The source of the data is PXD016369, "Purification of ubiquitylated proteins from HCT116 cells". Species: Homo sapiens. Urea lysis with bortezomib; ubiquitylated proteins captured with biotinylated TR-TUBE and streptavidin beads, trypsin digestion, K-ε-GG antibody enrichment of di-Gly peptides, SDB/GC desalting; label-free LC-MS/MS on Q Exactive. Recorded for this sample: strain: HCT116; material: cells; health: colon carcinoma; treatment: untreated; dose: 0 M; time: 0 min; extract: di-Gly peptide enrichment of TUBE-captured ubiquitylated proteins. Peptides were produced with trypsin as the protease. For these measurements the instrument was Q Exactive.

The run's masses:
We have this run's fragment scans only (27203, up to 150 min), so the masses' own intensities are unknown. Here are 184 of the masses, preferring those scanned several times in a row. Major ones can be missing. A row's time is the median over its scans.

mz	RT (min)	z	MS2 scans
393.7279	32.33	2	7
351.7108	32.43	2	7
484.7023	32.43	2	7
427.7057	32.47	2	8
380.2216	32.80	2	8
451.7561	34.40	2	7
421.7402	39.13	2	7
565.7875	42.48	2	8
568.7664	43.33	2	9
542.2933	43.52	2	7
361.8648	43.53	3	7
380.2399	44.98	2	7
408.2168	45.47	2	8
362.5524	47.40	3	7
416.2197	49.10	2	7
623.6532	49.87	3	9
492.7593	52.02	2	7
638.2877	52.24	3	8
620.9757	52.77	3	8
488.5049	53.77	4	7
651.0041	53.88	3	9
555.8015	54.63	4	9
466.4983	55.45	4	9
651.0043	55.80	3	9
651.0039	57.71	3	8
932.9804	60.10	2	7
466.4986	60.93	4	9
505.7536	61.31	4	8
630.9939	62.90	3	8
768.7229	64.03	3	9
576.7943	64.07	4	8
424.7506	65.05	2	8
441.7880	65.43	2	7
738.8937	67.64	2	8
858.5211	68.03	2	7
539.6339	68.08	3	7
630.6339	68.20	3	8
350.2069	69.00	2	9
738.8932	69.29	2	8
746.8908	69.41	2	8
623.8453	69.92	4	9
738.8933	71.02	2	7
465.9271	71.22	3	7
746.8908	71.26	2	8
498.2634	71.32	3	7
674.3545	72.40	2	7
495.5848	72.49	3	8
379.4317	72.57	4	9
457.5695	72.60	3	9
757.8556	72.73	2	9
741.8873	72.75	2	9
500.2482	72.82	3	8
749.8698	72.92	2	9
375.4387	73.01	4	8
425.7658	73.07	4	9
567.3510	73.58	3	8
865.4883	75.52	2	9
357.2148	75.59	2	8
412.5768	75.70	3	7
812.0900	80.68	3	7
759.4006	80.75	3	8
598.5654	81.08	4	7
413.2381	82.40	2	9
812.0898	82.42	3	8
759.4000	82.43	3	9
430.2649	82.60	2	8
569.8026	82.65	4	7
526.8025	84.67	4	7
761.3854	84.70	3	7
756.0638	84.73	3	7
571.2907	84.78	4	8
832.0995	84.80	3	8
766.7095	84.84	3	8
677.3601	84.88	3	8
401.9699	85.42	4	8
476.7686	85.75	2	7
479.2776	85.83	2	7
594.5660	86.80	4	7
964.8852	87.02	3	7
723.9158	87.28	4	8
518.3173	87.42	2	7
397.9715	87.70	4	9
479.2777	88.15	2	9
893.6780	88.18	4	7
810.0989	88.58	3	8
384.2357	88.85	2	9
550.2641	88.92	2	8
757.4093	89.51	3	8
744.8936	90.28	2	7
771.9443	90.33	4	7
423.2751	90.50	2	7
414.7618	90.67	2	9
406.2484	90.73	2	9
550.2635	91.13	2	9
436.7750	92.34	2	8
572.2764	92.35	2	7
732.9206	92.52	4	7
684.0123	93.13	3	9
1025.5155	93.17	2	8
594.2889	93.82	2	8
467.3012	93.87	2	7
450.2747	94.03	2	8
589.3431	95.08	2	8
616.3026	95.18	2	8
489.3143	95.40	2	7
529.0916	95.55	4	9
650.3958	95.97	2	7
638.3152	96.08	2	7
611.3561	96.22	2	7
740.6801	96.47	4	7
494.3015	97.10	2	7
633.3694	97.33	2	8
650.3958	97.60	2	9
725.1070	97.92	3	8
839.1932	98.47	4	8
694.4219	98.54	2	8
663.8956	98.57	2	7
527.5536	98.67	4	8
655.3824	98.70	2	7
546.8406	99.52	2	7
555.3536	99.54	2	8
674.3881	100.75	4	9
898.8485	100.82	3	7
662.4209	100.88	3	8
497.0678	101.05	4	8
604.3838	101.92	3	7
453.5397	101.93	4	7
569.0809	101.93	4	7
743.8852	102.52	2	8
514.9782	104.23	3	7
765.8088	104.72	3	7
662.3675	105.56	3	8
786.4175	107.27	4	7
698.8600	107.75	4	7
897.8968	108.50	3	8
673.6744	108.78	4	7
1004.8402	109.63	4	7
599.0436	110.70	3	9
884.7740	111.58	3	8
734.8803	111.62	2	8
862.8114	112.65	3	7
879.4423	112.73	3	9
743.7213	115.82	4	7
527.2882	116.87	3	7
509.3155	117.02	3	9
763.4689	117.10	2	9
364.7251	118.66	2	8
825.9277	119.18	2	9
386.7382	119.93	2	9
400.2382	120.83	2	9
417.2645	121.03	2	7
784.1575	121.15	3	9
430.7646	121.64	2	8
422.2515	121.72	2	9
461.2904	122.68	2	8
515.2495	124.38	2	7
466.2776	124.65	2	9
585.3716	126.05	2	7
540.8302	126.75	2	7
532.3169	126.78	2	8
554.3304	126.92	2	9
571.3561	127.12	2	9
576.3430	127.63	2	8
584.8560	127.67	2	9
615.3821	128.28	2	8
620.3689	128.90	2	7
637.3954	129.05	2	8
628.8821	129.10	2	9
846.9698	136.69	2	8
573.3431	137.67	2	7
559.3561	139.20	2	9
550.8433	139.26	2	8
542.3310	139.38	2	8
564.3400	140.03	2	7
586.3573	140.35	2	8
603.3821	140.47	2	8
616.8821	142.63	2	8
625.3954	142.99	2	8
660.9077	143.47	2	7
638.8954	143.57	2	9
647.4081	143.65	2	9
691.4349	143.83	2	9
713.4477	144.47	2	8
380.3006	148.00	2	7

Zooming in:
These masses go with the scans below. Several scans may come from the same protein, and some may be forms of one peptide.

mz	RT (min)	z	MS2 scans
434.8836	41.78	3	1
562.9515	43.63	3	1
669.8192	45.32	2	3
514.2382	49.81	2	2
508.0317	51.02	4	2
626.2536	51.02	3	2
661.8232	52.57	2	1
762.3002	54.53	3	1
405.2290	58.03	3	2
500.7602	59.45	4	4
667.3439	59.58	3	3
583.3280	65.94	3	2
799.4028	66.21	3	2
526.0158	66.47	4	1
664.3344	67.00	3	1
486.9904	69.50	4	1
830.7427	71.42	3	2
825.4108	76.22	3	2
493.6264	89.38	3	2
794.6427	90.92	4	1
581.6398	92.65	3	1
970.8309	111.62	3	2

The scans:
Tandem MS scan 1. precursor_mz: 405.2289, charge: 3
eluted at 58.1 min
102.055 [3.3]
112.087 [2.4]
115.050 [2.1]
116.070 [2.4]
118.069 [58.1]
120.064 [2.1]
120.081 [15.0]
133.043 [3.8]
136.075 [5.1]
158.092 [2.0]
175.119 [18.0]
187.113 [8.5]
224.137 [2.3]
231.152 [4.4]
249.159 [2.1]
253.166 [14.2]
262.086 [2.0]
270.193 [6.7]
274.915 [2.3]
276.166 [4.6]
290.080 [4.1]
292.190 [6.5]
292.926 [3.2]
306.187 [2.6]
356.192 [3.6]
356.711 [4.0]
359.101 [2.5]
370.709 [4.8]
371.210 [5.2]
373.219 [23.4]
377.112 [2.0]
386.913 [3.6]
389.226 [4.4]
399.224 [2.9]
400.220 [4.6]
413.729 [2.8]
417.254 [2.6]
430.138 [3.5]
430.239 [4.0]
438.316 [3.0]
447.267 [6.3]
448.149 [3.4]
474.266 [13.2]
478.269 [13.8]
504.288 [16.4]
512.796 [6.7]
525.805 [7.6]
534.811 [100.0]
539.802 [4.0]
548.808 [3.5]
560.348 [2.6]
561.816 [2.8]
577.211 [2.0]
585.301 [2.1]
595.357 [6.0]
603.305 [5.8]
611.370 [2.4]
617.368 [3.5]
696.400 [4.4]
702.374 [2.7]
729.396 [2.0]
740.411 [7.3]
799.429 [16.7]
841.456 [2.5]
Likeliest peptide: LSLTDPLVAER
How sure: 0.65
Peak annotations:
102.055 [3.3] "imm. E"
112.087 [2.4] "imm. R-17"
115.050 [2.1] "?"
116.070 [2.4] "?"
118.069 [58.1] "?"
120.064 [2.1] "?"
120.081 [15.0] "?"
133.043 [3.8] "?"
136.075 [5.1] "?"
158.092 [2.0] "y1-17"
175.119 [18.0] "y1"
187.113 [8.5] "?"
224.137 [2.3] "?"
231.152 [4.4] "?"
249.159 [2.1] "?"
253.166 [14.2] "?"
262.086 [2.0] "?"
270.193 [6.7] "?"
274.915 [2.3] "?"
276.166 [4.6] "?"
290.080 [4.1] "?"
292.190 [6.5] "?"
292.926 [3.2] "?"
306.187 [2.6] "?"
356.192 [3.6] "?"
356.711 [4.0] "?"
359.101 [2.5] "?"
370.709 [4.8] "?"
371.210 [5.2] "?"
373.219 [23.4] "?"
377.112 [2.0] "?"
386.913 [3.6] "?"
389.226 [4.4] "?"
399.224 [2.9] "p-18^3"
400.220 [4.6] "y7^2"
413.729 [2.8] "?"
417.254 [2.6] "?"
430.138 [3.5] "?"
430.239 [4.0] "?"
438.316 [3.0] "?"
447.267 [6.3] "?"
448.149 [3.4] "?"
474.266 [13.2] "y4"
478.269 [13.8] "?"
504.288 [16.4] "?"
512.796 [6.7] "?"
525.805 [7.6] "?"
534.811 [100.0] "?"
539.802 [4.0] "?"
548.808 [3.5] "?"
560.348 [2.6] "?"
561.816 [2.8] "?"
577.211 [2.0] "?"
585.301 [2.1] "?"
595.357 [6.0] "?"
603.305 [5.8] "?"
611.370 [2.4] "?"
617.368 [3.5] "?"
696.400 [4.4] "?"
702.374 [2.7] "?"
729.396 [2.0] "?"
740.411 [7.3] "b7"
799.429 [16.7] "y7"
841.456 [2.5] "?"

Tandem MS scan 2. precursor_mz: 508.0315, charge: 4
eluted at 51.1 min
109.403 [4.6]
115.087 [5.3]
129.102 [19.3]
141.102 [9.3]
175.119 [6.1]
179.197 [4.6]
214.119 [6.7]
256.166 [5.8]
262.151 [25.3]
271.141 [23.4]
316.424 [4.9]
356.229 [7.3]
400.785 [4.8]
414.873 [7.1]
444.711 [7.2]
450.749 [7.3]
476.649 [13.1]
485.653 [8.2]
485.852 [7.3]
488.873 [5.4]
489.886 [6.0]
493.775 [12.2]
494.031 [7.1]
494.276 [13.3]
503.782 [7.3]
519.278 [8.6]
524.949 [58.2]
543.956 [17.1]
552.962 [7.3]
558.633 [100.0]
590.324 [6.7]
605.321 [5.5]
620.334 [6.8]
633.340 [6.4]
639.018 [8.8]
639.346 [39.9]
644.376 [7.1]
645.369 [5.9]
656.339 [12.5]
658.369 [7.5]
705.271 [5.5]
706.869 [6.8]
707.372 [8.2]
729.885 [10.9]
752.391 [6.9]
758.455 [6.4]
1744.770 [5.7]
Likeliest peptide: unknown

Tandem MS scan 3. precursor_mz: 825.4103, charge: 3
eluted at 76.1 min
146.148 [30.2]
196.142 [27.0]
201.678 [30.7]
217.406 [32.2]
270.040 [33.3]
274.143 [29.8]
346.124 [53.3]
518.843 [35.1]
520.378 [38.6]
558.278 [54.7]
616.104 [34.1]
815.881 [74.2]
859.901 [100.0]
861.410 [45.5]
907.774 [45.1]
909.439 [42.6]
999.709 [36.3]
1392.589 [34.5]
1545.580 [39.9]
Likeliest peptide: LSEEVVVAPNQESGMK[+114.0429]TADSLR
How sure: 0.60
Peak annotations:
146.148 [30.2] "?"
196.142 [27.0] "?"
201.678 [30.7] "?"
217.406 [32.2] "?"
270.040 [33.3] "?"
274.143 [29.8] "?"
346.124 [53.3] "int SEE"
518.843 [35.1] "?"
520.378 [38.6] "?"
558.278 [54.7] "b5"
616.104 [34.1] "?"
815.881 [74.2] "y14-17^2"
859.901 [100.0] "y15^2"
861.410 [45.5] "?"
907.774 [45.1] "?"
909.439 [42.6] "y16^2"
999.709 [36.3] "?"
1392.589 [34.5] "?"
1545.580 [39.9] "?"

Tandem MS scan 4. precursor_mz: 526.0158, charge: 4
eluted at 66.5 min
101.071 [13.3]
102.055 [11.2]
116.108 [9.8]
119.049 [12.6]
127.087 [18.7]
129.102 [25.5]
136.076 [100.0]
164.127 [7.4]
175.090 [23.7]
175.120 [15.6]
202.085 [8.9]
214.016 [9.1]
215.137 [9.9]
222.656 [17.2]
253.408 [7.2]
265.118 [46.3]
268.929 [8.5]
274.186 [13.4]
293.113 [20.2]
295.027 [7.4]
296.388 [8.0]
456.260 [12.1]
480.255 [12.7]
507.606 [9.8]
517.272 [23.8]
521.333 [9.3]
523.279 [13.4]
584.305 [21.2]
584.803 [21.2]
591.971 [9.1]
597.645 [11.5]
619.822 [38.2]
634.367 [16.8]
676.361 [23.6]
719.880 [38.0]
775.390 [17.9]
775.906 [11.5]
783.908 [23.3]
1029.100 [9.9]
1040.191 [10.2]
Likeliest peptide: YEELQSLAGK[+114.0429]HGDDLRR
How sure: 0.99
Peak annotations:
101.071 [13.3] "imm. Q"
102.055 [11.2] "imm. E"
116.108 [9.8] "?"
119.049 [12.6] "?"
127.087 [18.7] "?"
129.102 [25.5] "?"
136.076 [100.0] "imm. Y"
164.127 [7.4] "?"
175.090 [23.7] "?"
175.120 [15.6] "y1"
202.085 [8.9] "?"
214.016 [9.1] "?"
215.137 [9.9] "?"
222.656 [17.2] "y3^2"
253.408 [7.2] "?"
265.118 [46.3] "a2"
268.929 [8.5] "?"
274.186 [13.4] "?"
293.113 [20.2] "b2"
295.027 [7.4] "?"
296.388 [8.0] "?"
456.260 [12.1] "?"
480.255 [12.7] "y12^3"
507.606 [9.8] "?"
517.272 [23.8] "?"
521.333 [9.3] "?"
523.279 [13.4] "?"
584.305 [21.2] "y9^2"
584.803 [21.2] "y9^2 M+1"
591.971 [9.1] "?"
597.645 [11.5] "?"
619.822 [38.2] "y10^2"
634.367 [16.8] "?"
676.361 [23.6] "y11^2"
719.880 [38.0] "y12^2"
775.390 [17.9] "y13-17^2"
775.906 [11.5] "?"
783.908 [23.3] "y13^2"
1029.100 [9.9] "?"
1040.191 [10.2] "?"

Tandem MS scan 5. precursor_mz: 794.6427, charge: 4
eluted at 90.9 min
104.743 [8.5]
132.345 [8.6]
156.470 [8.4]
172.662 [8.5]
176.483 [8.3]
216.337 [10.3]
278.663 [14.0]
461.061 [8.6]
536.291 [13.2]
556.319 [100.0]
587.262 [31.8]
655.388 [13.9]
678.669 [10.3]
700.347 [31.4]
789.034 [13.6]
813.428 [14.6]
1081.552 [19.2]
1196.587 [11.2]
Likeliest peptide: SGEEALIIPPDAVAVDC[+57.0215]K[+114.0429]DPDDVVPVGQR
How sure: 0.90
Peak annotations:
104.743 [8.5] "?"
132.345 [8.6] "?"
156.470 [8.4] "?"
172.662 [8.5] "?"
176.483 [8.3] "?"
216.337 [10.3] "?"
278.663 [14.0] "y5^2"
461.061 [8.6] "?"
536.291 [13.2] "?"
556.319 [100.0] "y5"
587.262 [31.8] "b6"
655.388 [13.9] "y6"
678.669 [10.3] "?"
700.347 [31.4] "b7"
789.034 [13.6] "?"
813.428 [14.6] "b8"
1081.552 [19.2] "y10"
1196.587 [11.2] "y11"

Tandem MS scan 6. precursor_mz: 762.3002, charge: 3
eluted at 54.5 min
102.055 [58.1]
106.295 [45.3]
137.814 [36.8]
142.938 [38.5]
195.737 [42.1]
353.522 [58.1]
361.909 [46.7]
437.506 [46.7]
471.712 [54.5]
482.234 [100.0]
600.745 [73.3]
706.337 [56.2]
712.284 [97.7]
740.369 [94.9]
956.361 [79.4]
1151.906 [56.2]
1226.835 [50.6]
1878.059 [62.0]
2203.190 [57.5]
Likeliest peptide: K[+114.0429]FNHDGEEEEEDDDYGSR
How sure: 0.90
Peak annotations:
102.055 [58.1] "imm. E"
106.295 [45.3] "?"
137.814 [36.8] "?"
142.938 [38.5] "?"
195.737 [42.1] "?"
353.522 [58.1] "?"
361.909 [46.7] "?"
437.506 [46.7] "?"
471.712 [54.5] "b7^2"
482.234 [100.0] "y4"
600.745 [73.3] "b9^2"
706.337 [56.2] "?"
712.284 [97.7] "y6"
740.369 [94.9] "?"
956.361 [79.4] "y8"
1151.906 [56.2] "?"
1226.835 [50.6] "?"
1878.059 [62.0] "?"
2203.190 [57.5] "?"

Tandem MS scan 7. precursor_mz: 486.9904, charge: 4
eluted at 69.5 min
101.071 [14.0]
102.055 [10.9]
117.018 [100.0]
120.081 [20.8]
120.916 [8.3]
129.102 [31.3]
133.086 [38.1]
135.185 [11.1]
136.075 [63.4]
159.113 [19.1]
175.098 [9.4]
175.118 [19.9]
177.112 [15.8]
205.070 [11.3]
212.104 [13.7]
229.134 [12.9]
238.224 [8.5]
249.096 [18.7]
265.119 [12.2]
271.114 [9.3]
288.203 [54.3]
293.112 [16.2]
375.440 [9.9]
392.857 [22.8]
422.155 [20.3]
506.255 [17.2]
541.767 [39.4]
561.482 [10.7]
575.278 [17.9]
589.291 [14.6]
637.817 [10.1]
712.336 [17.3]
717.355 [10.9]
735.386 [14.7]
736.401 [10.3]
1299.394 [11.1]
Relative to scan 4, this peptide measures about 156.10 Da lighter. Shared peaks include scan 4's b2 and y1. Shifted by that mass, divided by the ion's charge: that scan's y9^2 to 506.255 (y8^2 here), y10^2 to 541.767 (y9^2 here).
Likeliest peptide: YEELQSLAGK[+114.0429]HGDDLR
How sure: 0.99
Peak annotations:
101.071 [14.0] "imm. Q"
102.055 [10.9] "imm. E"
117.018 [100.0] "?"
120.081 [20.8] "?"
120.916 [8.3] "?"
129.102 [31.3] "?"
133.086 [38.1] "?"
135.185 [11.1] "?"
136.075 [63.4] "imm. Y"
159.113 [19.1] "?"
175.098 [9.4] "?"
175.118 [19.9] "y1"
177.112 [15.8] "?"
205.070 [11.3] "?"
212.104 [13.7] "?"
229.134 [12.9] "?"
238.224 [8.5] "?"
249.096 [18.7] "?"
265.119 [12.2] "a2"
271.114 [9.3] "?"
288.203 [54.3] "y2"
293.112 [16.2] "b2"
375.440 [9.9] "?"
392.857 [22.8] "?"
422.155 [20.3] "b3"
506.255 [17.2] "y8^2"
541.767 [39.4] "y9^2"
561.482 [10.7] "?"
575.278 [17.9] "y5"
589.291 [14.6] "?"
637.817 [10.1] "?"
712.336 [17.3] "y6"
717.355 [10.9] "?"
735.386 [14.7] "?"
736.401 [10.3] "?"
1299.394 [11.1] "?"

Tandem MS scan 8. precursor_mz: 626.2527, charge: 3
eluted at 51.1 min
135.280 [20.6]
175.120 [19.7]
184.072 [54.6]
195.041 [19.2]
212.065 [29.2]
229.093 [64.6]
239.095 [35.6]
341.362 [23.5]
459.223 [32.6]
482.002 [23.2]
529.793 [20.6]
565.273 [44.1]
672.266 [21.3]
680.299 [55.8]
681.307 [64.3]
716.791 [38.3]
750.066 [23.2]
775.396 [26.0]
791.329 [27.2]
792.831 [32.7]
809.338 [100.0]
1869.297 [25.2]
Likeliest peptide: NNSEK[+114.0429]M[+15.9949]SM[+15.9949]EDENFR
How sure: 0.90
Peak annotations:
135.280 [20.6] "?"
175.120 [19.7] "y1"
184.072 [54.6] "?"
195.041 [19.2] "?"
212.065 [29.2] "b2-17"
229.093 [64.6] "b2"
239.095 [35.6] "?"
341.362 [23.5] "?"
459.223 [32.6] "?"
482.002 [23.2] "?"
529.793 [20.6] "?"
565.273 [44.1] "y4"
672.266 [21.3] "?"
680.299 [55.8] "y5"
681.307 [64.3] "?"
716.791 [38.3] "y10^2"
750.066 [23.2] "?"
775.396 [26.0] "?"
791.329 [27.2] "y6-18"
792.831 [32.7] "?"
809.338 [100.0] "y6"
1869.297 [25.2] "?"

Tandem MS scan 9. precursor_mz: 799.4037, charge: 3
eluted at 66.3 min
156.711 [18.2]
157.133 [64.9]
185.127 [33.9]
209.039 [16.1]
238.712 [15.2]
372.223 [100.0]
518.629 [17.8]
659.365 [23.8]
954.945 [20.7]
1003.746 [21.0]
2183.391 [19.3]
Likeliest peptide: AISEAQESVTK[+114.0429]TTNYSTVPQK
How sure: 0.60
Peak annotations:
156.711 [18.2] "?"
157.133 [64.9] "a2"
185.127 [33.9] "b2"
209.039 [16.1] "?"
238.712 [15.2] "?"
372.223 [100.0] "y3"
518.629 [17.8] "?"
659.365 [23.8] "y6"
954.945 [20.7] "b17-17^2"
1003.746 [21.0] "?"
2183.391 [19.3] "?"

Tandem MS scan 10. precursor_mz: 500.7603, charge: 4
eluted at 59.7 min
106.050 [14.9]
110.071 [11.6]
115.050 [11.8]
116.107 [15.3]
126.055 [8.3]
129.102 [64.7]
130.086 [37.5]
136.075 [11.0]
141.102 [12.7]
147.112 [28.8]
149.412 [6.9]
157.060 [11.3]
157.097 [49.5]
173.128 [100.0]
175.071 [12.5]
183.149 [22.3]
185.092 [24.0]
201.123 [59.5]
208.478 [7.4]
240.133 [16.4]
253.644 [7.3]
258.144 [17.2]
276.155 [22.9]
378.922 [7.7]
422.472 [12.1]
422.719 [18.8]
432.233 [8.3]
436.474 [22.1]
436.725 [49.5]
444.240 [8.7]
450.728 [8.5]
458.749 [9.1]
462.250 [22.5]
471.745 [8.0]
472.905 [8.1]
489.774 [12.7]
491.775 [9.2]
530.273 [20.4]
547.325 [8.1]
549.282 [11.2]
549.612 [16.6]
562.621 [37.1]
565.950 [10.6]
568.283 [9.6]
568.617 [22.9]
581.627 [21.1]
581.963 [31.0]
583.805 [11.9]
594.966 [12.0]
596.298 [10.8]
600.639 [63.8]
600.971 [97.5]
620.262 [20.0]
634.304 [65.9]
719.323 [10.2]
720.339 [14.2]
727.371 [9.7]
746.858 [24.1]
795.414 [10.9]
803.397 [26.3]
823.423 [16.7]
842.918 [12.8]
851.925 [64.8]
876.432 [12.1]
Likeliest peptide: ISPPIKEEETK[+114.0429]GDSVEK
How sure: 0.85
Could also be: ISPPIK[+114.0429]EEETKGDSVEK 0.15
The doubt is over which residue is modified.
Peak annotations under the best match:
106.050 [14.9] "?"
110.071 [11.6] "?"
115.050 [11.8] "?"
116.107 [15.3] "?"
126.055 [8.3] "?"
129.102 [64.7] "y1-18"
130.086 [37.5] "y1-17"
136.075 [11.0] "?"
141.102 [12.7] "?"
147.112 [28.8] "y1"
149.412 [6.9] "?"
157.060 [11.3] "?"
157.097 [49.5] "?"
173.128 [100.0] "a2"
175.071 [12.5] "?"
183.149 [22.3] "?"
185.092 [24.0] "?"
201.123 [59.5] "b2"
208.478 [7.4] "?"
240.133 [16.4] "?"
253.644 [7.3] "?"
258.144 [17.2] "y2-18"
276.155 [22.9] "y2"
378.922 [7.7] "?"
422.472 [12.1] "?"
422.719 [18.8] "?"
432.233 [8.3] "?"
436.474 [22.1] "?"
436.725 [49.5] "?"
444.240 [8.7] "y4-18"
450.728 [8.5] "y15^4"
458.749 [9.1] "?"
462.250 [22.5] "y4"
471.745 [8.0] "?"
472.905 [8.1] "?"
489.774 [12.7] "?"
491.775 [9.2] "?"
530.273 [20.4] "?"
547.325 [8.1] "?"
549.282 [11.2] "?"
549.612 [16.6] "?"
562.621 [37.1] "?"
565.950 [10.6] "?"
568.283 [9.6] "y14^3"
568.617 [22.9] "?"
581.627 [21.1] "?"
581.963 [31.0] "?"
583.805 [11.9] "?"
594.966 [12.0] "?"
596.298 [10.8] "?"
600.639 [63.8] "y15^3"
600.971 [97.5] "y15^3 M+1"
620.262 [20.0] "?"
634.304 [65.9] "y6"
719.323 [10.2] "?"
720.339 [14.2] "?"
727.371 [9.7] "?"
746.858 [24.1] "y12^2"
795.414 [10.9] "?"
803.397 [26.3] "y13^2"
823.423 [16.7] "?"
842.918 [12.8] "y14-18^2"
851.925 [64.8] "y14^2"
876.432 [12.1] "y7"

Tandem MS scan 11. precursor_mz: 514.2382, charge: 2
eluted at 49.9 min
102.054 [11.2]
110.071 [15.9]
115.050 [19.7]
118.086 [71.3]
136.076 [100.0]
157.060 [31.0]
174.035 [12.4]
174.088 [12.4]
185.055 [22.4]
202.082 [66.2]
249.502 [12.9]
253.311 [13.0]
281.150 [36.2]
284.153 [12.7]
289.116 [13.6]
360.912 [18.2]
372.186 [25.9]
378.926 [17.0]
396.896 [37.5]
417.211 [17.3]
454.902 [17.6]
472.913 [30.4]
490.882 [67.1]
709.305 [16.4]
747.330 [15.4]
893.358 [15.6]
Likeliest peptide: SNSSK[+114.0429]EYV
How sure: 0.98
Peak annotations:
102.054 [11.2] "imm. E"
110.071 [15.9] "?"
115.050 [19.7] "?"
118.086 [71.3] "y1"
136.076 [100.0] "imm. Y"
157.060 [31.0] "?"
174.035 [12.4] "?"
174.088 [12.4] "a2"
185.055 [22.4] "b2-17"
202.082 [66.2] "b2"
249.502 [12.9] "?"
253.311 [13.0] "?"
281.150 [36.2] "y2"
284.153 [12.7] "?"
289.116 [13.6] "b3"
360.912 [18.2] "?"
372.186 [25.9] "int K[+114.0429]E"
378.926 [17.0] "?"
396.896 [37.5] "?"
417.211 [17.3] "int SSK[+114.0429]"
454.902 [17.6] "?"
472.913 [30.4] "?"
490.882 [67.1] "?"
709.305 [16.4] "?"
747.330 [15.4] "b6"
893.358 [15.6] "b7-17"

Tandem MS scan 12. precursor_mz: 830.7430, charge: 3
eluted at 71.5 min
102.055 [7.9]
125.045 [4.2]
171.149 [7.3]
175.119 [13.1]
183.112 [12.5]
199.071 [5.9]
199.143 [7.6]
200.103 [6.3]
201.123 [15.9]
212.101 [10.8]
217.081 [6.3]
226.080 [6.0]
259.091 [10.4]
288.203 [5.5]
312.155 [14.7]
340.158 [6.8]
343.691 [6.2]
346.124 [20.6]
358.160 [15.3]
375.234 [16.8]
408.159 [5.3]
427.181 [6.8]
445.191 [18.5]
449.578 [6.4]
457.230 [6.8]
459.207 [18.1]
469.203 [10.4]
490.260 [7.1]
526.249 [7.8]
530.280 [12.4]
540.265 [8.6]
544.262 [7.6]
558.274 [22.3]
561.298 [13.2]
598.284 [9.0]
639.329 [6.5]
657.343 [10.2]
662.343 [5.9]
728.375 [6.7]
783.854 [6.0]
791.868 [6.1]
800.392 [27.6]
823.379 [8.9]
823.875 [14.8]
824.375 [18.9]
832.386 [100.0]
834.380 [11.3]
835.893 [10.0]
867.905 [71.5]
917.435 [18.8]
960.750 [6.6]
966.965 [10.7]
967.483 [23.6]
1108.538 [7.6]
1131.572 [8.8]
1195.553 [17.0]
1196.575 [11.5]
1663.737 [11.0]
Likeliest peptide: LSEEVVVAPNQESGM[+15.9949]K[+114.0429]TADSLR
How sure: 0.99
Peak annotations:
102.055 [7.9] "imm. E"
125.045 [4.2] "?"
171.149 [7.3] "int VV-28"
175.119 [13.1] "y1"
183.112 [12.5] "b2-18"
199.071 [5.9] "int SE-18"
199.143 [7.6] "int VV"
200.103 [6.3] "?"
201.123 [15.9] "b2"
212.101 [10.8] "int PN"
217.081 [6.3] "int SE"
226.080 [6.0] "?"
259.091 [10.4] "int EE"
288.203 [5.5] "y2"
312.155 [14.7] "b3-18"
340.158 [6.8] "int PNQ"
343.691 [6.2] "?"
346.124 [20.6] "int SEE"
358.160 [15.3] "int EEV"
375.234 [16.8] "y3"
408.159 [5.3] "?"
427.181 [6.8] "?"
445.191 [18.5] "int SEEV"
449.578 [6.4] "?"
457.230 [6.8] "int EEVV"
459.207 [18.1] "b4"
469.203 [10.4] "int PNQE"
490.260 [7.1] "y4"
526.249 [7.8] "?"
530.280 [12.4] "a5"
540.265 [8.6] "b5-18"
544.262 [7.6] "?"
558.274 [22.3] "b5"
561.298 [13.2] "y5"
598.284 [9.0] "y10^2"
639.329 [6.5] "b6-18"
657.343 [10.2] "b6"
662.343 [5.9] "y6"
728.375 [6.7] "?"
783.854 [6.0] "y13^2"
791.868 [6.1] "?"
800.392 [27.6] "y14-64^2"
823.379 [8.9] "y14-18^2"
823.875 [14.8] "y14-17^2"
824.375 [18.9] "y14-17^2 M+1"
832.386 [100.0] "y14^2"
834.380 [11.3] "?"
835.893 [10.0] "?"
867.905 [71.5] "y15^2"
917.435 [18.8] "y16^2"
960.750 [6.6] "?"
966.965 [10.7] "y17^2"
967.483 [23.6] "?"
1108.538 [7.6] "y9"
1131.572 [8.8] "y10-64"
1195.553 [17.0] "?"
1196.575 [11.5] "?"
1663.737 [11.0] "?"

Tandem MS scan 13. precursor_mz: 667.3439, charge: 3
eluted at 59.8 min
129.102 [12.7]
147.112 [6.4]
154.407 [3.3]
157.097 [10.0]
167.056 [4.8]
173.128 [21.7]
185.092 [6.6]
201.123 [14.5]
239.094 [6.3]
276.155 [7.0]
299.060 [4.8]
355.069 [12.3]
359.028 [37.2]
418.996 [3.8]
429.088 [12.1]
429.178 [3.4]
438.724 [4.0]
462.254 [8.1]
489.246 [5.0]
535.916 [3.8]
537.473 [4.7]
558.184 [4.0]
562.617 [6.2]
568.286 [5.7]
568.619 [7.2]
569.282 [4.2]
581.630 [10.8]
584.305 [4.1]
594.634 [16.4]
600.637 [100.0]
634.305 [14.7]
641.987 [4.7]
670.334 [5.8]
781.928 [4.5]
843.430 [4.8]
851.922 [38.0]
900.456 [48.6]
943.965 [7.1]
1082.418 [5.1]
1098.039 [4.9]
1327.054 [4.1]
Same neutral mass as scan 10, at another charge and at about the same time. Shared peaks include scan 10's b2, y1, y2, y4, y6, y14^2, y14^3 and y15^3.
Likeliest peptide: ISPPIKEEETK[+114.0429]GDSVEK
How sure: 0.98
Peak annotations:
129.102 [12.7] "y1-18"
147.112 [6.4] "y1"
154.407 [3.3] "?"
157.097 [10.0] "?"
167.056 [4.8] "?"
173.128 [21.7] "a2"
185.092 [6.6] "?"
201.123 [14.5] "b2"
239.094 [6.3] "?"
276.155 [7.0] "y2"
299.060 [4.8] "?"
355.069 [12.3] "?"
359.028 [37.2] "?"
418.996 [3.8] "?"
429.088 [12.1] "?"
429.178 [3.4] "?"
438.724 [4.0] "y7^2"
462.254 [8.1] "y4"
489.246 [5.0] "y8^2"
535.916 [3.8] "?"
537.473 [4.7] "?"
558.184 [4.0] "?"
562.617 [6.2] "?"
568.286 [5.7] "y14^3"
568.619 [7.2] "y14^3 M+1"
569.282 [4.2] "?"
581.630 [10.8] "?"
584.305 [4.1] "?"
594.634 [16.4] "?"
600.637 [100.0] "y15^3"
634.305 [14.7] "y6"
641.987 [4.7] "?"
670.334 [5.8] "?"
781.928 [4.5] "?"
843.430 [4.8] "?"
851.922 [38.0] "y14^2"
900.456 [48.6] "y15^2"
943.965 [7.1] "y16^2"
1082.418 [5.1] "?"
1098.039 [4.9] "?"
1327.054 [4.1] "?"

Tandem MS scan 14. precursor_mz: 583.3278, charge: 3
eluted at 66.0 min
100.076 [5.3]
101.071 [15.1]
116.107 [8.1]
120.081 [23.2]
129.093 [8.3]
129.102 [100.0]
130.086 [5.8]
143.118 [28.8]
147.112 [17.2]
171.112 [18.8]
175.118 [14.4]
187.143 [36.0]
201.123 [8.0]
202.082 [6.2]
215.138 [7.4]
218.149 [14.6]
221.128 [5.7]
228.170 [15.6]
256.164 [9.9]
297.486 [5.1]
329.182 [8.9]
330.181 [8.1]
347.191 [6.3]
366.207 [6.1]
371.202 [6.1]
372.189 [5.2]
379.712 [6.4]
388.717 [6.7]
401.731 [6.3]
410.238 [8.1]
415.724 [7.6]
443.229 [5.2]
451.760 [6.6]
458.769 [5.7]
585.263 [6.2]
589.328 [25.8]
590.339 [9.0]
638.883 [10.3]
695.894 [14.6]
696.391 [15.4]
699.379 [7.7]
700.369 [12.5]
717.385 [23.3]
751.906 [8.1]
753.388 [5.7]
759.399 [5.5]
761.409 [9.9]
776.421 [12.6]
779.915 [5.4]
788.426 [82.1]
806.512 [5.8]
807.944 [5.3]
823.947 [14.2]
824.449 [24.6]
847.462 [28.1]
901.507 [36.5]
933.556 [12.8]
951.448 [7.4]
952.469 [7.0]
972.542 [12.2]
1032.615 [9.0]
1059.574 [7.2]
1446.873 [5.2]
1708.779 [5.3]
Likeliest peptide: VKVTFNSALAQK[+114.0429]EAK
How sure: 0.99
Peak annotations:
100.076 [5.3] "?"
101.071 [15.1] "imm. Q"
116.107 [8.1] "?"
120.081 [23.2] "imm. F"
129.093 [8.3] "?"
129.102 [100.0] "y1-18"
130.086 [5.8] "y1-17"
143.118 [28.8] "?"
147.112 [17.2] "y1"
171.112 [18.8] "?"
175.118 [14.4] "?"
187.143 [36.0] "?"
201.123 [8.0] "y2-17"
202.082 [6.2] "int NS"
215.138 [7.4] "?"
218.149 [14.6] "y2"
221.128 [5.7] "?"
228.170 [15.6] "b2"
256.164 [9.9] "int ALA"
297.486 [5.1] "?"
329.182 [8.9] "y3-18"
330.181 [8.1] "?"
347.191 [6.3] "y3"
366.207 [6.1] "?"
371.202 [6.1] "int QK[+114.0429]"
372.189 [5.2] "?"
379.712 [6.4] "b7-18^2"
388.717 [6.7] "b7^2"
401.731 [6.3] "?"
410.238 [8.1] "?"
415.724 [7.6] "b8-17^2"
443.229 [5.2] "?"
451.760 [6.6] "?"
458.769 [5.7] "?"
585.263 [6.2] "?"
589.328 [25.8] "y4"
590.339 [9.0] "?"
638.883 [10.3] "?"
695.894 [14.6] "?"
696.391 [15.4] "?"
699.379 [7.7] "y5-18"
700.369 [12.5] "?"
717.385 [23.3] "y5"
751.906 [8.1] "?"
753.388 [5.7] "?"
759.399 [5.5] "b7-17"
761.409 [9.9] "?"
776.421 [12.6] "b7"
779.915 [5.4] "?"
788.426 [82.1] "y6"
806.512 [5.8] "?"
807.944 [5.3] "?"
823.947 [14.2] "?"
824.449 [24.6] "?"
847.462 [28.1] "b8"
901.507 [36.5] "y7"
933.556 [12.8] "?"
951.448 [7.4] "?"
952.469 [7.0] "?"
972.542 [12.2] "y8"
1032.615 [9.0] "?"
1059.574 [7.2] "y9"
1446.873 [5.2] "?"
1708.779 [5.3] "?"

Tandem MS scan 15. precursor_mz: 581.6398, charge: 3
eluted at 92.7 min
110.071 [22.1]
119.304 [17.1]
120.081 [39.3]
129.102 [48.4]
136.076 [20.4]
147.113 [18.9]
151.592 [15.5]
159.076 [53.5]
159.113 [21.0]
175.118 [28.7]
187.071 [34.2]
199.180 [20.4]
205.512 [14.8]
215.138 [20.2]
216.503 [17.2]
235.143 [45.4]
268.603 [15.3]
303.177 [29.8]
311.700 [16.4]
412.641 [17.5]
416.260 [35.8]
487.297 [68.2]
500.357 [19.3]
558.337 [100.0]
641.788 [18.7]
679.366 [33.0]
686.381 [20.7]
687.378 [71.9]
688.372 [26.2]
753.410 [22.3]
Likeliest peptide: DANAK[+114.0429]LSELEAALQR
How sure: 0.99
Peak annotations:
110.071 [22.1] "?"
119.304 [17.1] "?"
120.081 [39.3] "?"
129.102 [48.4] "?"
136.076 [20.4] "?"
147.113 [18.9] "?"
151.592 [15.5] "?"
159.076 [53.5] "a2"
159.113 [21.0] "?"
175.118 [28.7] "y1"
187.071 [34.2] "b2"
199.180 [20.4] "?"
205.512 [14.8] "?"
215.138 [20.2] "?"
216.503 [17.2] "?"
235.143 [45.4] "?"
268.603 [15.3] "?"
303.177 [29.8] "y2"
311.700 [16.4] "?"
412.641 [17.5] "?"
416.260 [35.8] "y3"
487.297 [68.2] "y4"
500.357 [19.3] "?"
558.337 [100.0] "y5"
641.788 [18.7] "?"
679.366 [33.0] "?"
686.381 [20.7] "y11^2"
687.378 [71.9] "y6"
688.372 [26.2] "?"
753.410 [22.3] "?"

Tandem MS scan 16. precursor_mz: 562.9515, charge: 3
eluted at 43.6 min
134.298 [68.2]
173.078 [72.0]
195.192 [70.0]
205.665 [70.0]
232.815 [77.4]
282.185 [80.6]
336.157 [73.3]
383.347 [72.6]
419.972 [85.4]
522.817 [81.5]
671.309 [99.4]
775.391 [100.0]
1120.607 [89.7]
Likeliest peptide: ERQEQLQK[+114.0429]EQEK
How sure: 0.35
Could also be: ERQEQLQKEQEK[+114.0429] 0.25
The doubt is over which residue is modified.
Peak annotations under the best match:
134.298 [68.2] "?"
173.078 [72.0] "?"
195.192 [70.0] "?"
205.665 [70.0] "?"
232.815 [77.4] "?"
282.185 [80.6] "?"
336.157 [73.3] "b5^2"
383.347 [72.6] "?"
419.972 [85.4] "?"
522.817 [81.5] "?"
671.309 [99.4] "b5"
775.391 [100.0] "y5"
1120.607 [89.7] "?"

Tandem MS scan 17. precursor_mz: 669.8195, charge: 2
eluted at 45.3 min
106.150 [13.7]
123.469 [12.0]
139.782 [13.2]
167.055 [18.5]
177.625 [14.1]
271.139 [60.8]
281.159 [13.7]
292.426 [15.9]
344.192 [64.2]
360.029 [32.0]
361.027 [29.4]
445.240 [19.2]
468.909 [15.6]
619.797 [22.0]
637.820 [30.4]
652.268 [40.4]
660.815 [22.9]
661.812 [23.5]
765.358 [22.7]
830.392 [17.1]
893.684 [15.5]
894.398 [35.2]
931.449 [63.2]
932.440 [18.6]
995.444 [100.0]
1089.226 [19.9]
Likeliest peptide: TK[+114.0429]TEISEM[+15.9949]NR
How sure: 0.90
Peak annotations:
106.150 [13.7] "?"
123.469 [12.0] "?"
139.782 [13.2] "?"
167.055 [18.5] "?"
177.625 [14.1] "?"
271.139 [60.8] "?"
281.159 [13.7] "?"
292.426 [15.9] "?"
344.192 [64.2] "b2"
360.029 [32.0] "?"
361.027 [29.4] "?"
445.240 [19.2] "b3"
468.909 [15.6] "?"
619.797 [22.0] "?"
637.820 [30.4] "p-64^2"
652.268 [40.4] "y5"
660.815 [22.9] "p-18^2"
661.812 [23.5] "?"
765.358 [22.7] "y6"
830.392 [17.1] "?"
893.684 [15.5] "?"
894.398 [35.2] "y7"
931.449 [63.2] "y8-64"
932.440 [18.6] "?"
995.444 [100.0] "y8"
1089.226 [19.9] "?"

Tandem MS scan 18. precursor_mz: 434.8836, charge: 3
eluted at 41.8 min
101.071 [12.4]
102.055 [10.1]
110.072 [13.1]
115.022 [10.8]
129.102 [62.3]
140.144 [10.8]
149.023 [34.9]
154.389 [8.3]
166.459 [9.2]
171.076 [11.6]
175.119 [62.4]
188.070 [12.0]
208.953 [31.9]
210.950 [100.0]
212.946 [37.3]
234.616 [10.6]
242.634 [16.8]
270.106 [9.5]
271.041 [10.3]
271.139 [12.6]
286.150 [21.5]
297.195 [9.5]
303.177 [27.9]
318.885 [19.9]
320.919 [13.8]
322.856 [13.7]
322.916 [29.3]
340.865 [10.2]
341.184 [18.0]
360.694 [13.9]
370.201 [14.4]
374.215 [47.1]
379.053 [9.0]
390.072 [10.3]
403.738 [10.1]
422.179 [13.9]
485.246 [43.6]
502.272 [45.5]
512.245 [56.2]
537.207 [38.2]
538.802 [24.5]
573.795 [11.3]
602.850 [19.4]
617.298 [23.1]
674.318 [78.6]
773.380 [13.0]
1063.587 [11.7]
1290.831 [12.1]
Likeliest peptide: ESAK[+114.0429]VGDQAQR
How sure: 0.99
Peak annotations:
101.071 [12.4] "imm. Q"
102.055 [10.1] "a1"
110.072 [13.1] "?"
115.022 [10.8] "?"
129.102 [62.3] "?"
140.144 [10.8] "?"
149.023 [34.9] "?"
154.389 [8.3] "?"
166.459 [9.2] "?"
171.076 [11.6] "?"
175.119 [62.4] "y1"
188.070 [12.0] "?"
208.953 [31.9] "?"
210.950 [100.0] "?"
212.946 [37.3] "?"
234.616 [10.6] "?"
242.634 [16.8] "?"
270.106 [9.5] "b3-18"
271.041 [10.3] "?"
271.139 [12.6] "?"
286.150 [21.5] "y2-17"
297.195 [9.5] "?"
303.177 [27.9] "y2"
318.885 [19.9] "?"
320.919 [13.8] "?"
322.856 [13.7] "?"
322.916 [29.3] "?"
340.865 [10.2] "?"
341.184 [18.0] "?"
360.694 [13.9] "?"
370.201 [14.4] "?"
374.215 [47.1] "y3"
379.053 [9.0] "?"
390.072 [10.3] "?"
403.738 [10.1] "?"
422.179 [13.9] "?"
485.246 [43.6] "y4-17"
502.272 [45.5] "y4"
512.245 [56.2] "b4-18"
537.207 [38.2] "?"
538.802 [24.5] "?"
573.795 [11.3] "?"
602.850 [19.4] "?"
617.298 [23.1] "y5"
674.318 [78.6] "y6"
773.380 [13.0] "y7"
1063.587 [11.7] "?"
1290.831 [12.1] "?"

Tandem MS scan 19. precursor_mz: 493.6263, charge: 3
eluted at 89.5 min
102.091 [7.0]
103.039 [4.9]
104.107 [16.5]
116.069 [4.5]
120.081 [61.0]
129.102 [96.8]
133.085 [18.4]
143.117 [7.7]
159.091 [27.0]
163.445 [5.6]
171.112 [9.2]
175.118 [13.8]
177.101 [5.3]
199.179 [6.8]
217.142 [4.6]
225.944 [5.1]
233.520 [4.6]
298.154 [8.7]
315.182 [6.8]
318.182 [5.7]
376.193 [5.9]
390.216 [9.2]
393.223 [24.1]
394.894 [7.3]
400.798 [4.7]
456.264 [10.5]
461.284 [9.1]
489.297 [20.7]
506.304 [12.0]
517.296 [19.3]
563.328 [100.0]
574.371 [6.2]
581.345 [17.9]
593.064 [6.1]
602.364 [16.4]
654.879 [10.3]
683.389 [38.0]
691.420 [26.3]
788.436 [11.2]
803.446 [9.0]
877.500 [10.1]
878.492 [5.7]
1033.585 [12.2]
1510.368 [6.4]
Likeliest peptide: LGFKGVWKGLFAR
How sure: 0.99
Peak annotations:
102.091 [7.0] "?"
103.039 [4.9] "?"
104.107 [16.5] "?"
116.069 [4.5] "?"
120.081 [61.0] "imm. F"
129.102 [96.8] "?"
133.085 [18.4] "?"
143.117 [7.7] "a2"
159.091 [27.0] "imm. W"
163.445 [5.6] "?"
171.112 [9.2] "b2"
175.118 [13.8] "y1"
177.101 [5.3] "?"
199.179 [6.8] "?"
217.142 [4.6] "?"
225.944 [5.1] "?"
233.520 [4.6] "?"
298.154 [8.7] "?"
315.182 [6.8] "int WK"
318.182 [5.7] "b3"
376.193 [5.9] "y3-17"
390.216 [9.2] "?"
393.223 [24.1] "y3"
394.894 [7.3] "?"
400.798 [4.7] "?"
456.264 [10.5] "?"
461.284 [9.1] "?"
489.297 [20.7] "?"
506.304 [12.0] "y4"
517.296 [19.3] "y9^2"
563.328 [100.0] "y5"
574.371 [6.2] "a6"
581.345 [17.9] "y10^2"
593.064 [6.1] "?"
602.364 [16.4] "b6"
654.879 [10.3] "y11^2"
683.389 [38.0] "y12^2"
691.420 [26.3] "y6"
788.436 [11.2] "b7"
803.446 [9.0] "?"
877.500 [10.1] "y7"
878.492 [5.7] "?"
1033.585 [12.2] "y9"
1510.368 [6.4] "?"

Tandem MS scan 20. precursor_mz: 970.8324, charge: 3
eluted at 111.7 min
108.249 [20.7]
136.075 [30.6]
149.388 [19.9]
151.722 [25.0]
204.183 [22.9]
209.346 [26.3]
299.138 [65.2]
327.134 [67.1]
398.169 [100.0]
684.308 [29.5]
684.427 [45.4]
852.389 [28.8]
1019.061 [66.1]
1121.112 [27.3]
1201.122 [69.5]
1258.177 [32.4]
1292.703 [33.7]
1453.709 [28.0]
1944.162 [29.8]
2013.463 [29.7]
Likeliest peptide: YYALC[+57.0215]GFGGVLSC[+57.0215]GLTHTAVVPLDLVK
How sure: 0.60
Peak annotations:
108.249 [20.7] "?"
136.075 [30.6] "imm. Y"
149.388 [19.9] "?"
151.722 [25.0] "?"
204.183 [22.9] "?"
209.346 [26.3] "?"
299.138 [65.2] "a2"
327.134 [67.1] "b2"
398.169 [100.0] "b3"
684.308 [29.5] "?"
684.427 [45.4] "y6"
852.389 [28.8] "?"
1019.061 [66.1] "?"
1121.112 [27.3] "?"
1201.122 [69.5] "?"
1258.177 [32.4] "?"
1292.703 [33.7] "y25^2"
1453.709 [28.0] "?"
1944.162 [29.8] "?"
2013.463 [29.7] "?"

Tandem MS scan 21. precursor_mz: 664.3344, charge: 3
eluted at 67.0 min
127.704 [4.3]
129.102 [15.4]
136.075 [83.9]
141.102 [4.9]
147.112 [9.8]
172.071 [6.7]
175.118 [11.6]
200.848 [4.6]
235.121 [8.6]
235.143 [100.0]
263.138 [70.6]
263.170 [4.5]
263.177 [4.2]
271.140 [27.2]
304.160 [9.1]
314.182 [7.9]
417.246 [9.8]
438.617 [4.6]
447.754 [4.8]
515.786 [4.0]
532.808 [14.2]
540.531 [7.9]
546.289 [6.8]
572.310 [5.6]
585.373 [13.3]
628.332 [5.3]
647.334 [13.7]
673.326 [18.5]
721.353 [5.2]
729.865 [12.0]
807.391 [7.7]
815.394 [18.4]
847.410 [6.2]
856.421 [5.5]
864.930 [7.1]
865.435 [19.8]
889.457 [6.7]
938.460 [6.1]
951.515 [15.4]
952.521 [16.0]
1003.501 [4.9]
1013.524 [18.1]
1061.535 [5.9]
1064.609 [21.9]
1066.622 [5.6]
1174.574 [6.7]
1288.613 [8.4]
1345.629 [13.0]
Likeliest peptide: VYVGNLGNNGNK[+114.0429]TELER
How sure: 0.99
Peak annotations:
127.704 [4.3] "?"
129.102 [15.4] "?"
136.075 [83.9] "imm. Y"
141.102 [4.9] "?"
147.112 [9.8] "?"
172.071 [6.7] "int GN"
175.118 [11.6] "y1"
200.848 [4.6] "?"
235.121 [8.6] "?"
235.143 [100.0] "a2"
263.138 [70.6] "b2"
263.170 [4.5] "?"
263.177 [4.2] "?"
271.140 [27.2] "int VGN"
304.160 [9.1] "y2"
314.182 [7.9] "?"
417.246 [9.8] "y3"
438.617 [4.6] "?"
447.754 [4.8] "?"
515.786 [4.0] "?"
532.808 [14.2] "?"
540.531 [7.9] "?"
546.289 [6.8] "y4"
572.310 [5.6] "?"
585.373 [13.3] "?"
628.332 [5.3] "b6-18"
647.334 [13.7] "y5"
673.326 [18.5] "y11^2"
721.353 [5.2] "y12-17^2"
729.865 [12.0] "y12^2"
807.391 [7.7] "?"
815.394 [18.4] "y14^2"
847.410 [6.2] "?"
856.421 [5.5] "y15-17^2"
864.930 [7.1] "y15^2"
865.435 [19.8] "?"
889.457 [6.7] "y6"
938.460 [6.1] "?"
951.515 [15.4] "?"
952.521 [16.0] "?"
1003.501 [4.9] "y7"
1013.524 [18.1] "?"
1061.535 [5.9] "?"
1064.609 [21.9] "?"
1066.622 [5.6] "?"
1174.574 [6.7] "y9"
1288.613 [8.4] "y10"
1345.629 [13.0] "y11"

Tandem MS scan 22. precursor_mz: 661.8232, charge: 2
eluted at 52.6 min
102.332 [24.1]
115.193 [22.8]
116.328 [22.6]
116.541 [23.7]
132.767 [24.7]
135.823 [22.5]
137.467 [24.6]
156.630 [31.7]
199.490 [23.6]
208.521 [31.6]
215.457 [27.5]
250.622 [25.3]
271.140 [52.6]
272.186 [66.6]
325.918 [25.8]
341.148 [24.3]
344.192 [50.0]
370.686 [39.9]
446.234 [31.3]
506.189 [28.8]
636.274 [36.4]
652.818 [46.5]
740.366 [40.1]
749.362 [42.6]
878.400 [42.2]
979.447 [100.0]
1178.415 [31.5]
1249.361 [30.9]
Against scan 17, the neutral mass is about 15.99 Da lighter. Shared peaks include scan 17's b2. Moved by the same mass: scan 17's y5 to 636.274, y6 to 749.362, y7 to 878.400, y8 to 979.447.
Likeliest peptide: TK[+114.0429]TEISEMNR
How sure: 0.90
Peak annotations:
102.332 [24.1] "?"
115.193 [22.8] "?"
116.328 [22.6] "?"
116.541 [23.7] "?"
132.767 [24.7] "?"
135.823 [22.5] "?"
137.467 [24.6] "?"
156.630 [31.7] "?"
199.490 [23.6] "?"
208.521 [31.6] "?"
215.457 [27.5] "?"
250.622 [25.3] "?"
271.140 [52.6] "?"
272.186 [66.6] "?"
325.918 [25.8] "?"
341.148 [24.3] "?"
344.192 [50.0] "b2"
370.686 [39.9] "?"
446.234 [31.3] "?"
506.189 [28.8] "?"
636.274 [36.4] "y5"
652.818 [46.5] "p-18^2"
740.366 [40.1] "?"
749.362 [42.6] "y6"
878.400 [42.2] "y7"
979.447 [100.0] "y8"
1178.415 [31.5] "?"
1249.361 [30.9] "?"

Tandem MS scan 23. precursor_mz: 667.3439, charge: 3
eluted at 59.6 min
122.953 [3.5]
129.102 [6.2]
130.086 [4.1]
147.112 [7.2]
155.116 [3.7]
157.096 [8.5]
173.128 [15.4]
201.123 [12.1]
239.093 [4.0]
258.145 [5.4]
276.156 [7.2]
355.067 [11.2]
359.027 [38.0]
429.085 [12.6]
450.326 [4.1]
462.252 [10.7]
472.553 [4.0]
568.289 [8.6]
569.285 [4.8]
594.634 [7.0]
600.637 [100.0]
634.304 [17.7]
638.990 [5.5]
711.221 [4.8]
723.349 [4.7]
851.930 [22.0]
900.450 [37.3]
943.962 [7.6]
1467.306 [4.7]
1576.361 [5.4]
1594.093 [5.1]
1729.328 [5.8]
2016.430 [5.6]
Same precursor as scan 13 and at about the same time. Recurring here: that scan's y2, y4, y6, y14^2, y14^3, y15^2, y15^3 and y16^2.
Likeliest peptide: ISPPIKEEETK[+114.0429]GDSVEK
How sure: 0.65
Could also be: ISPPIK[+114.0429]EEETKGDSVEK 0.25
The doubt is over which residue is modified.
Peak annotations under the best match:
122.953 [3.5] "?"
129.102 [6.2] "y1-18"
130.086 [4.1] "y1-17"
147.112 [7.2] "y1"
155.116 [3.7] "?"
157.096 [8.5] "?"
173.128 [15.4] "a2"
201.123 [12.1] "b2"
239.093 [4.0] "?"
258.145 [5.4] "y2-18"
276.156 [7.2] "y2"
355.067 [11.2] "?"
359.027 [38.0] "?"
429.085 [12.6] "?"
450.326 [4.1] "?"
462.252 [10.7] "y4"
472.553 [4.0] "?"
568.289 [8.6] "y14^3"
569.285 [4.8] "?"
594.634 [7.0] "?"
600.637 [100.0] "y15^3"
634.304 [17.7] "y6"
638.990 [5.5] "?"
711.221 [4.8] "?"
723.349 [4.7] "?"
851.930 [22.0] "y14^2"
900.450 [37.3] "y15^2"
943.962 [7.6] "y16^2"
1467.306 [4.7] "?"
1576.361 [5.4] "?"
1594.093 [5.1] "?"
1729.328 [5.8] "?"
2016.430 [5.6] "?"

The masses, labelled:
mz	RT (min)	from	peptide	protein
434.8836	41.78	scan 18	ESAK[+114.0429]VGDQAQR	ACTR3
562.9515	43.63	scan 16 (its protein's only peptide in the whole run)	ERQEQLQK[+114.0429]EQEK (only a guess)	NFE2L2, if the peptide is right (rests on one peptide)
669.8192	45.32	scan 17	TK[+114.0429]TEISEM[+15.9949]NR	KRT8 (or a close relative)
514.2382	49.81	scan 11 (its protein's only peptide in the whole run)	SNSSK[+114.0429]EYV	CLDN7 (rests on one peptide)
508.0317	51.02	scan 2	unknown	-
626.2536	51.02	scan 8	NNSEK[+114.0429]M[+15.9949]SM[+15.9949]EDENFR	ZC3H14
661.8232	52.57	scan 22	TK[+114.0429]TEISEMNR	KRT8 (or a close relative)
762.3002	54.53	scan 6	K[+114.0429]FNHDGEEEEEDDDYGSR	ZC3H14
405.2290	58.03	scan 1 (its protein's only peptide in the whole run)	LSLTDPLVAER (uncertain)	GP1BB, if the peptide is right (rests on one peptide)
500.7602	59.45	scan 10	ISPPIKEEETK[+114.0429]GDSVEK (site uncertain)	ZC3H14
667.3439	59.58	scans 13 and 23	ISPPIKEEETK[+114.0429]GDSVEK	ZC3H14
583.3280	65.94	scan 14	VKVTFNSALAQK[+114.0429]EAK	ITM2B
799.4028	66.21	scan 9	AISEAQESVTK[+114.0429]TTNYSTVPQK (uncertain)	ZC3H14, if the peptide is right
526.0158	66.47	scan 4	YEELQSLAGK[+114.0429]HGDDLRR	KRT8 (or a close relative)
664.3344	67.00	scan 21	VYVGNLGNNGNK[+114.0429]TELER	SRSF3
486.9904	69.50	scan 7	YEELQSLAGK[+114.0429]HGDDLR	KRT8 (or a close relative)
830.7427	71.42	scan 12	LSEEVVVAPNQESGM[+15.9949]K[+114.0429]TADSLR	ZC3H14
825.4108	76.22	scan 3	LSEEVVVAPNQESGMK[+114.0429]TADSLR (uncertain)	ZC3H14, if the peptide is right
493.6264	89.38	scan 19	LGFKGVWKGLFAR	SLC25A3
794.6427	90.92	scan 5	SGEEALIIPPDAVAVDC[+57.0215]K[+114.0429]DPDDVVPVGQR	ITM2B
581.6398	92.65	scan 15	DANAK[+114.0429]LSELEAALQR	KRT8 (or a close relative)
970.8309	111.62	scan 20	YYALC[+57.0215]GFGGVLSC[+57.0215]GLTHTAVVPLDLVK (uncertain)	a variant or close relative of SLC25A3, if the peptide is right

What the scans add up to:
- Scans 4, 7, 15, 17 and 22: 4 peptides of Keratin, type II cytoskeletal 8 (KRT8, P05787). These scans cover residues 286-312 and 348-362 of its 483 residues.
- Scans 5 and 14: 2 peptides of Integral membrane protein 2B (ITM2B, Q9Y287). These scans cover residues 2-16 and 22-50 of its 266 residues.
- Scans 6, 8, 10, 12, 13 and 23: 4 peptides of Zinc finger CCCH domain-containing protein 14 (ZC3H14, Q6PJT7). These scans cover residues 279-292, 307-324, 408-424 and 474-495 of its 736 residues. Scans 3 and 9 may belong here too.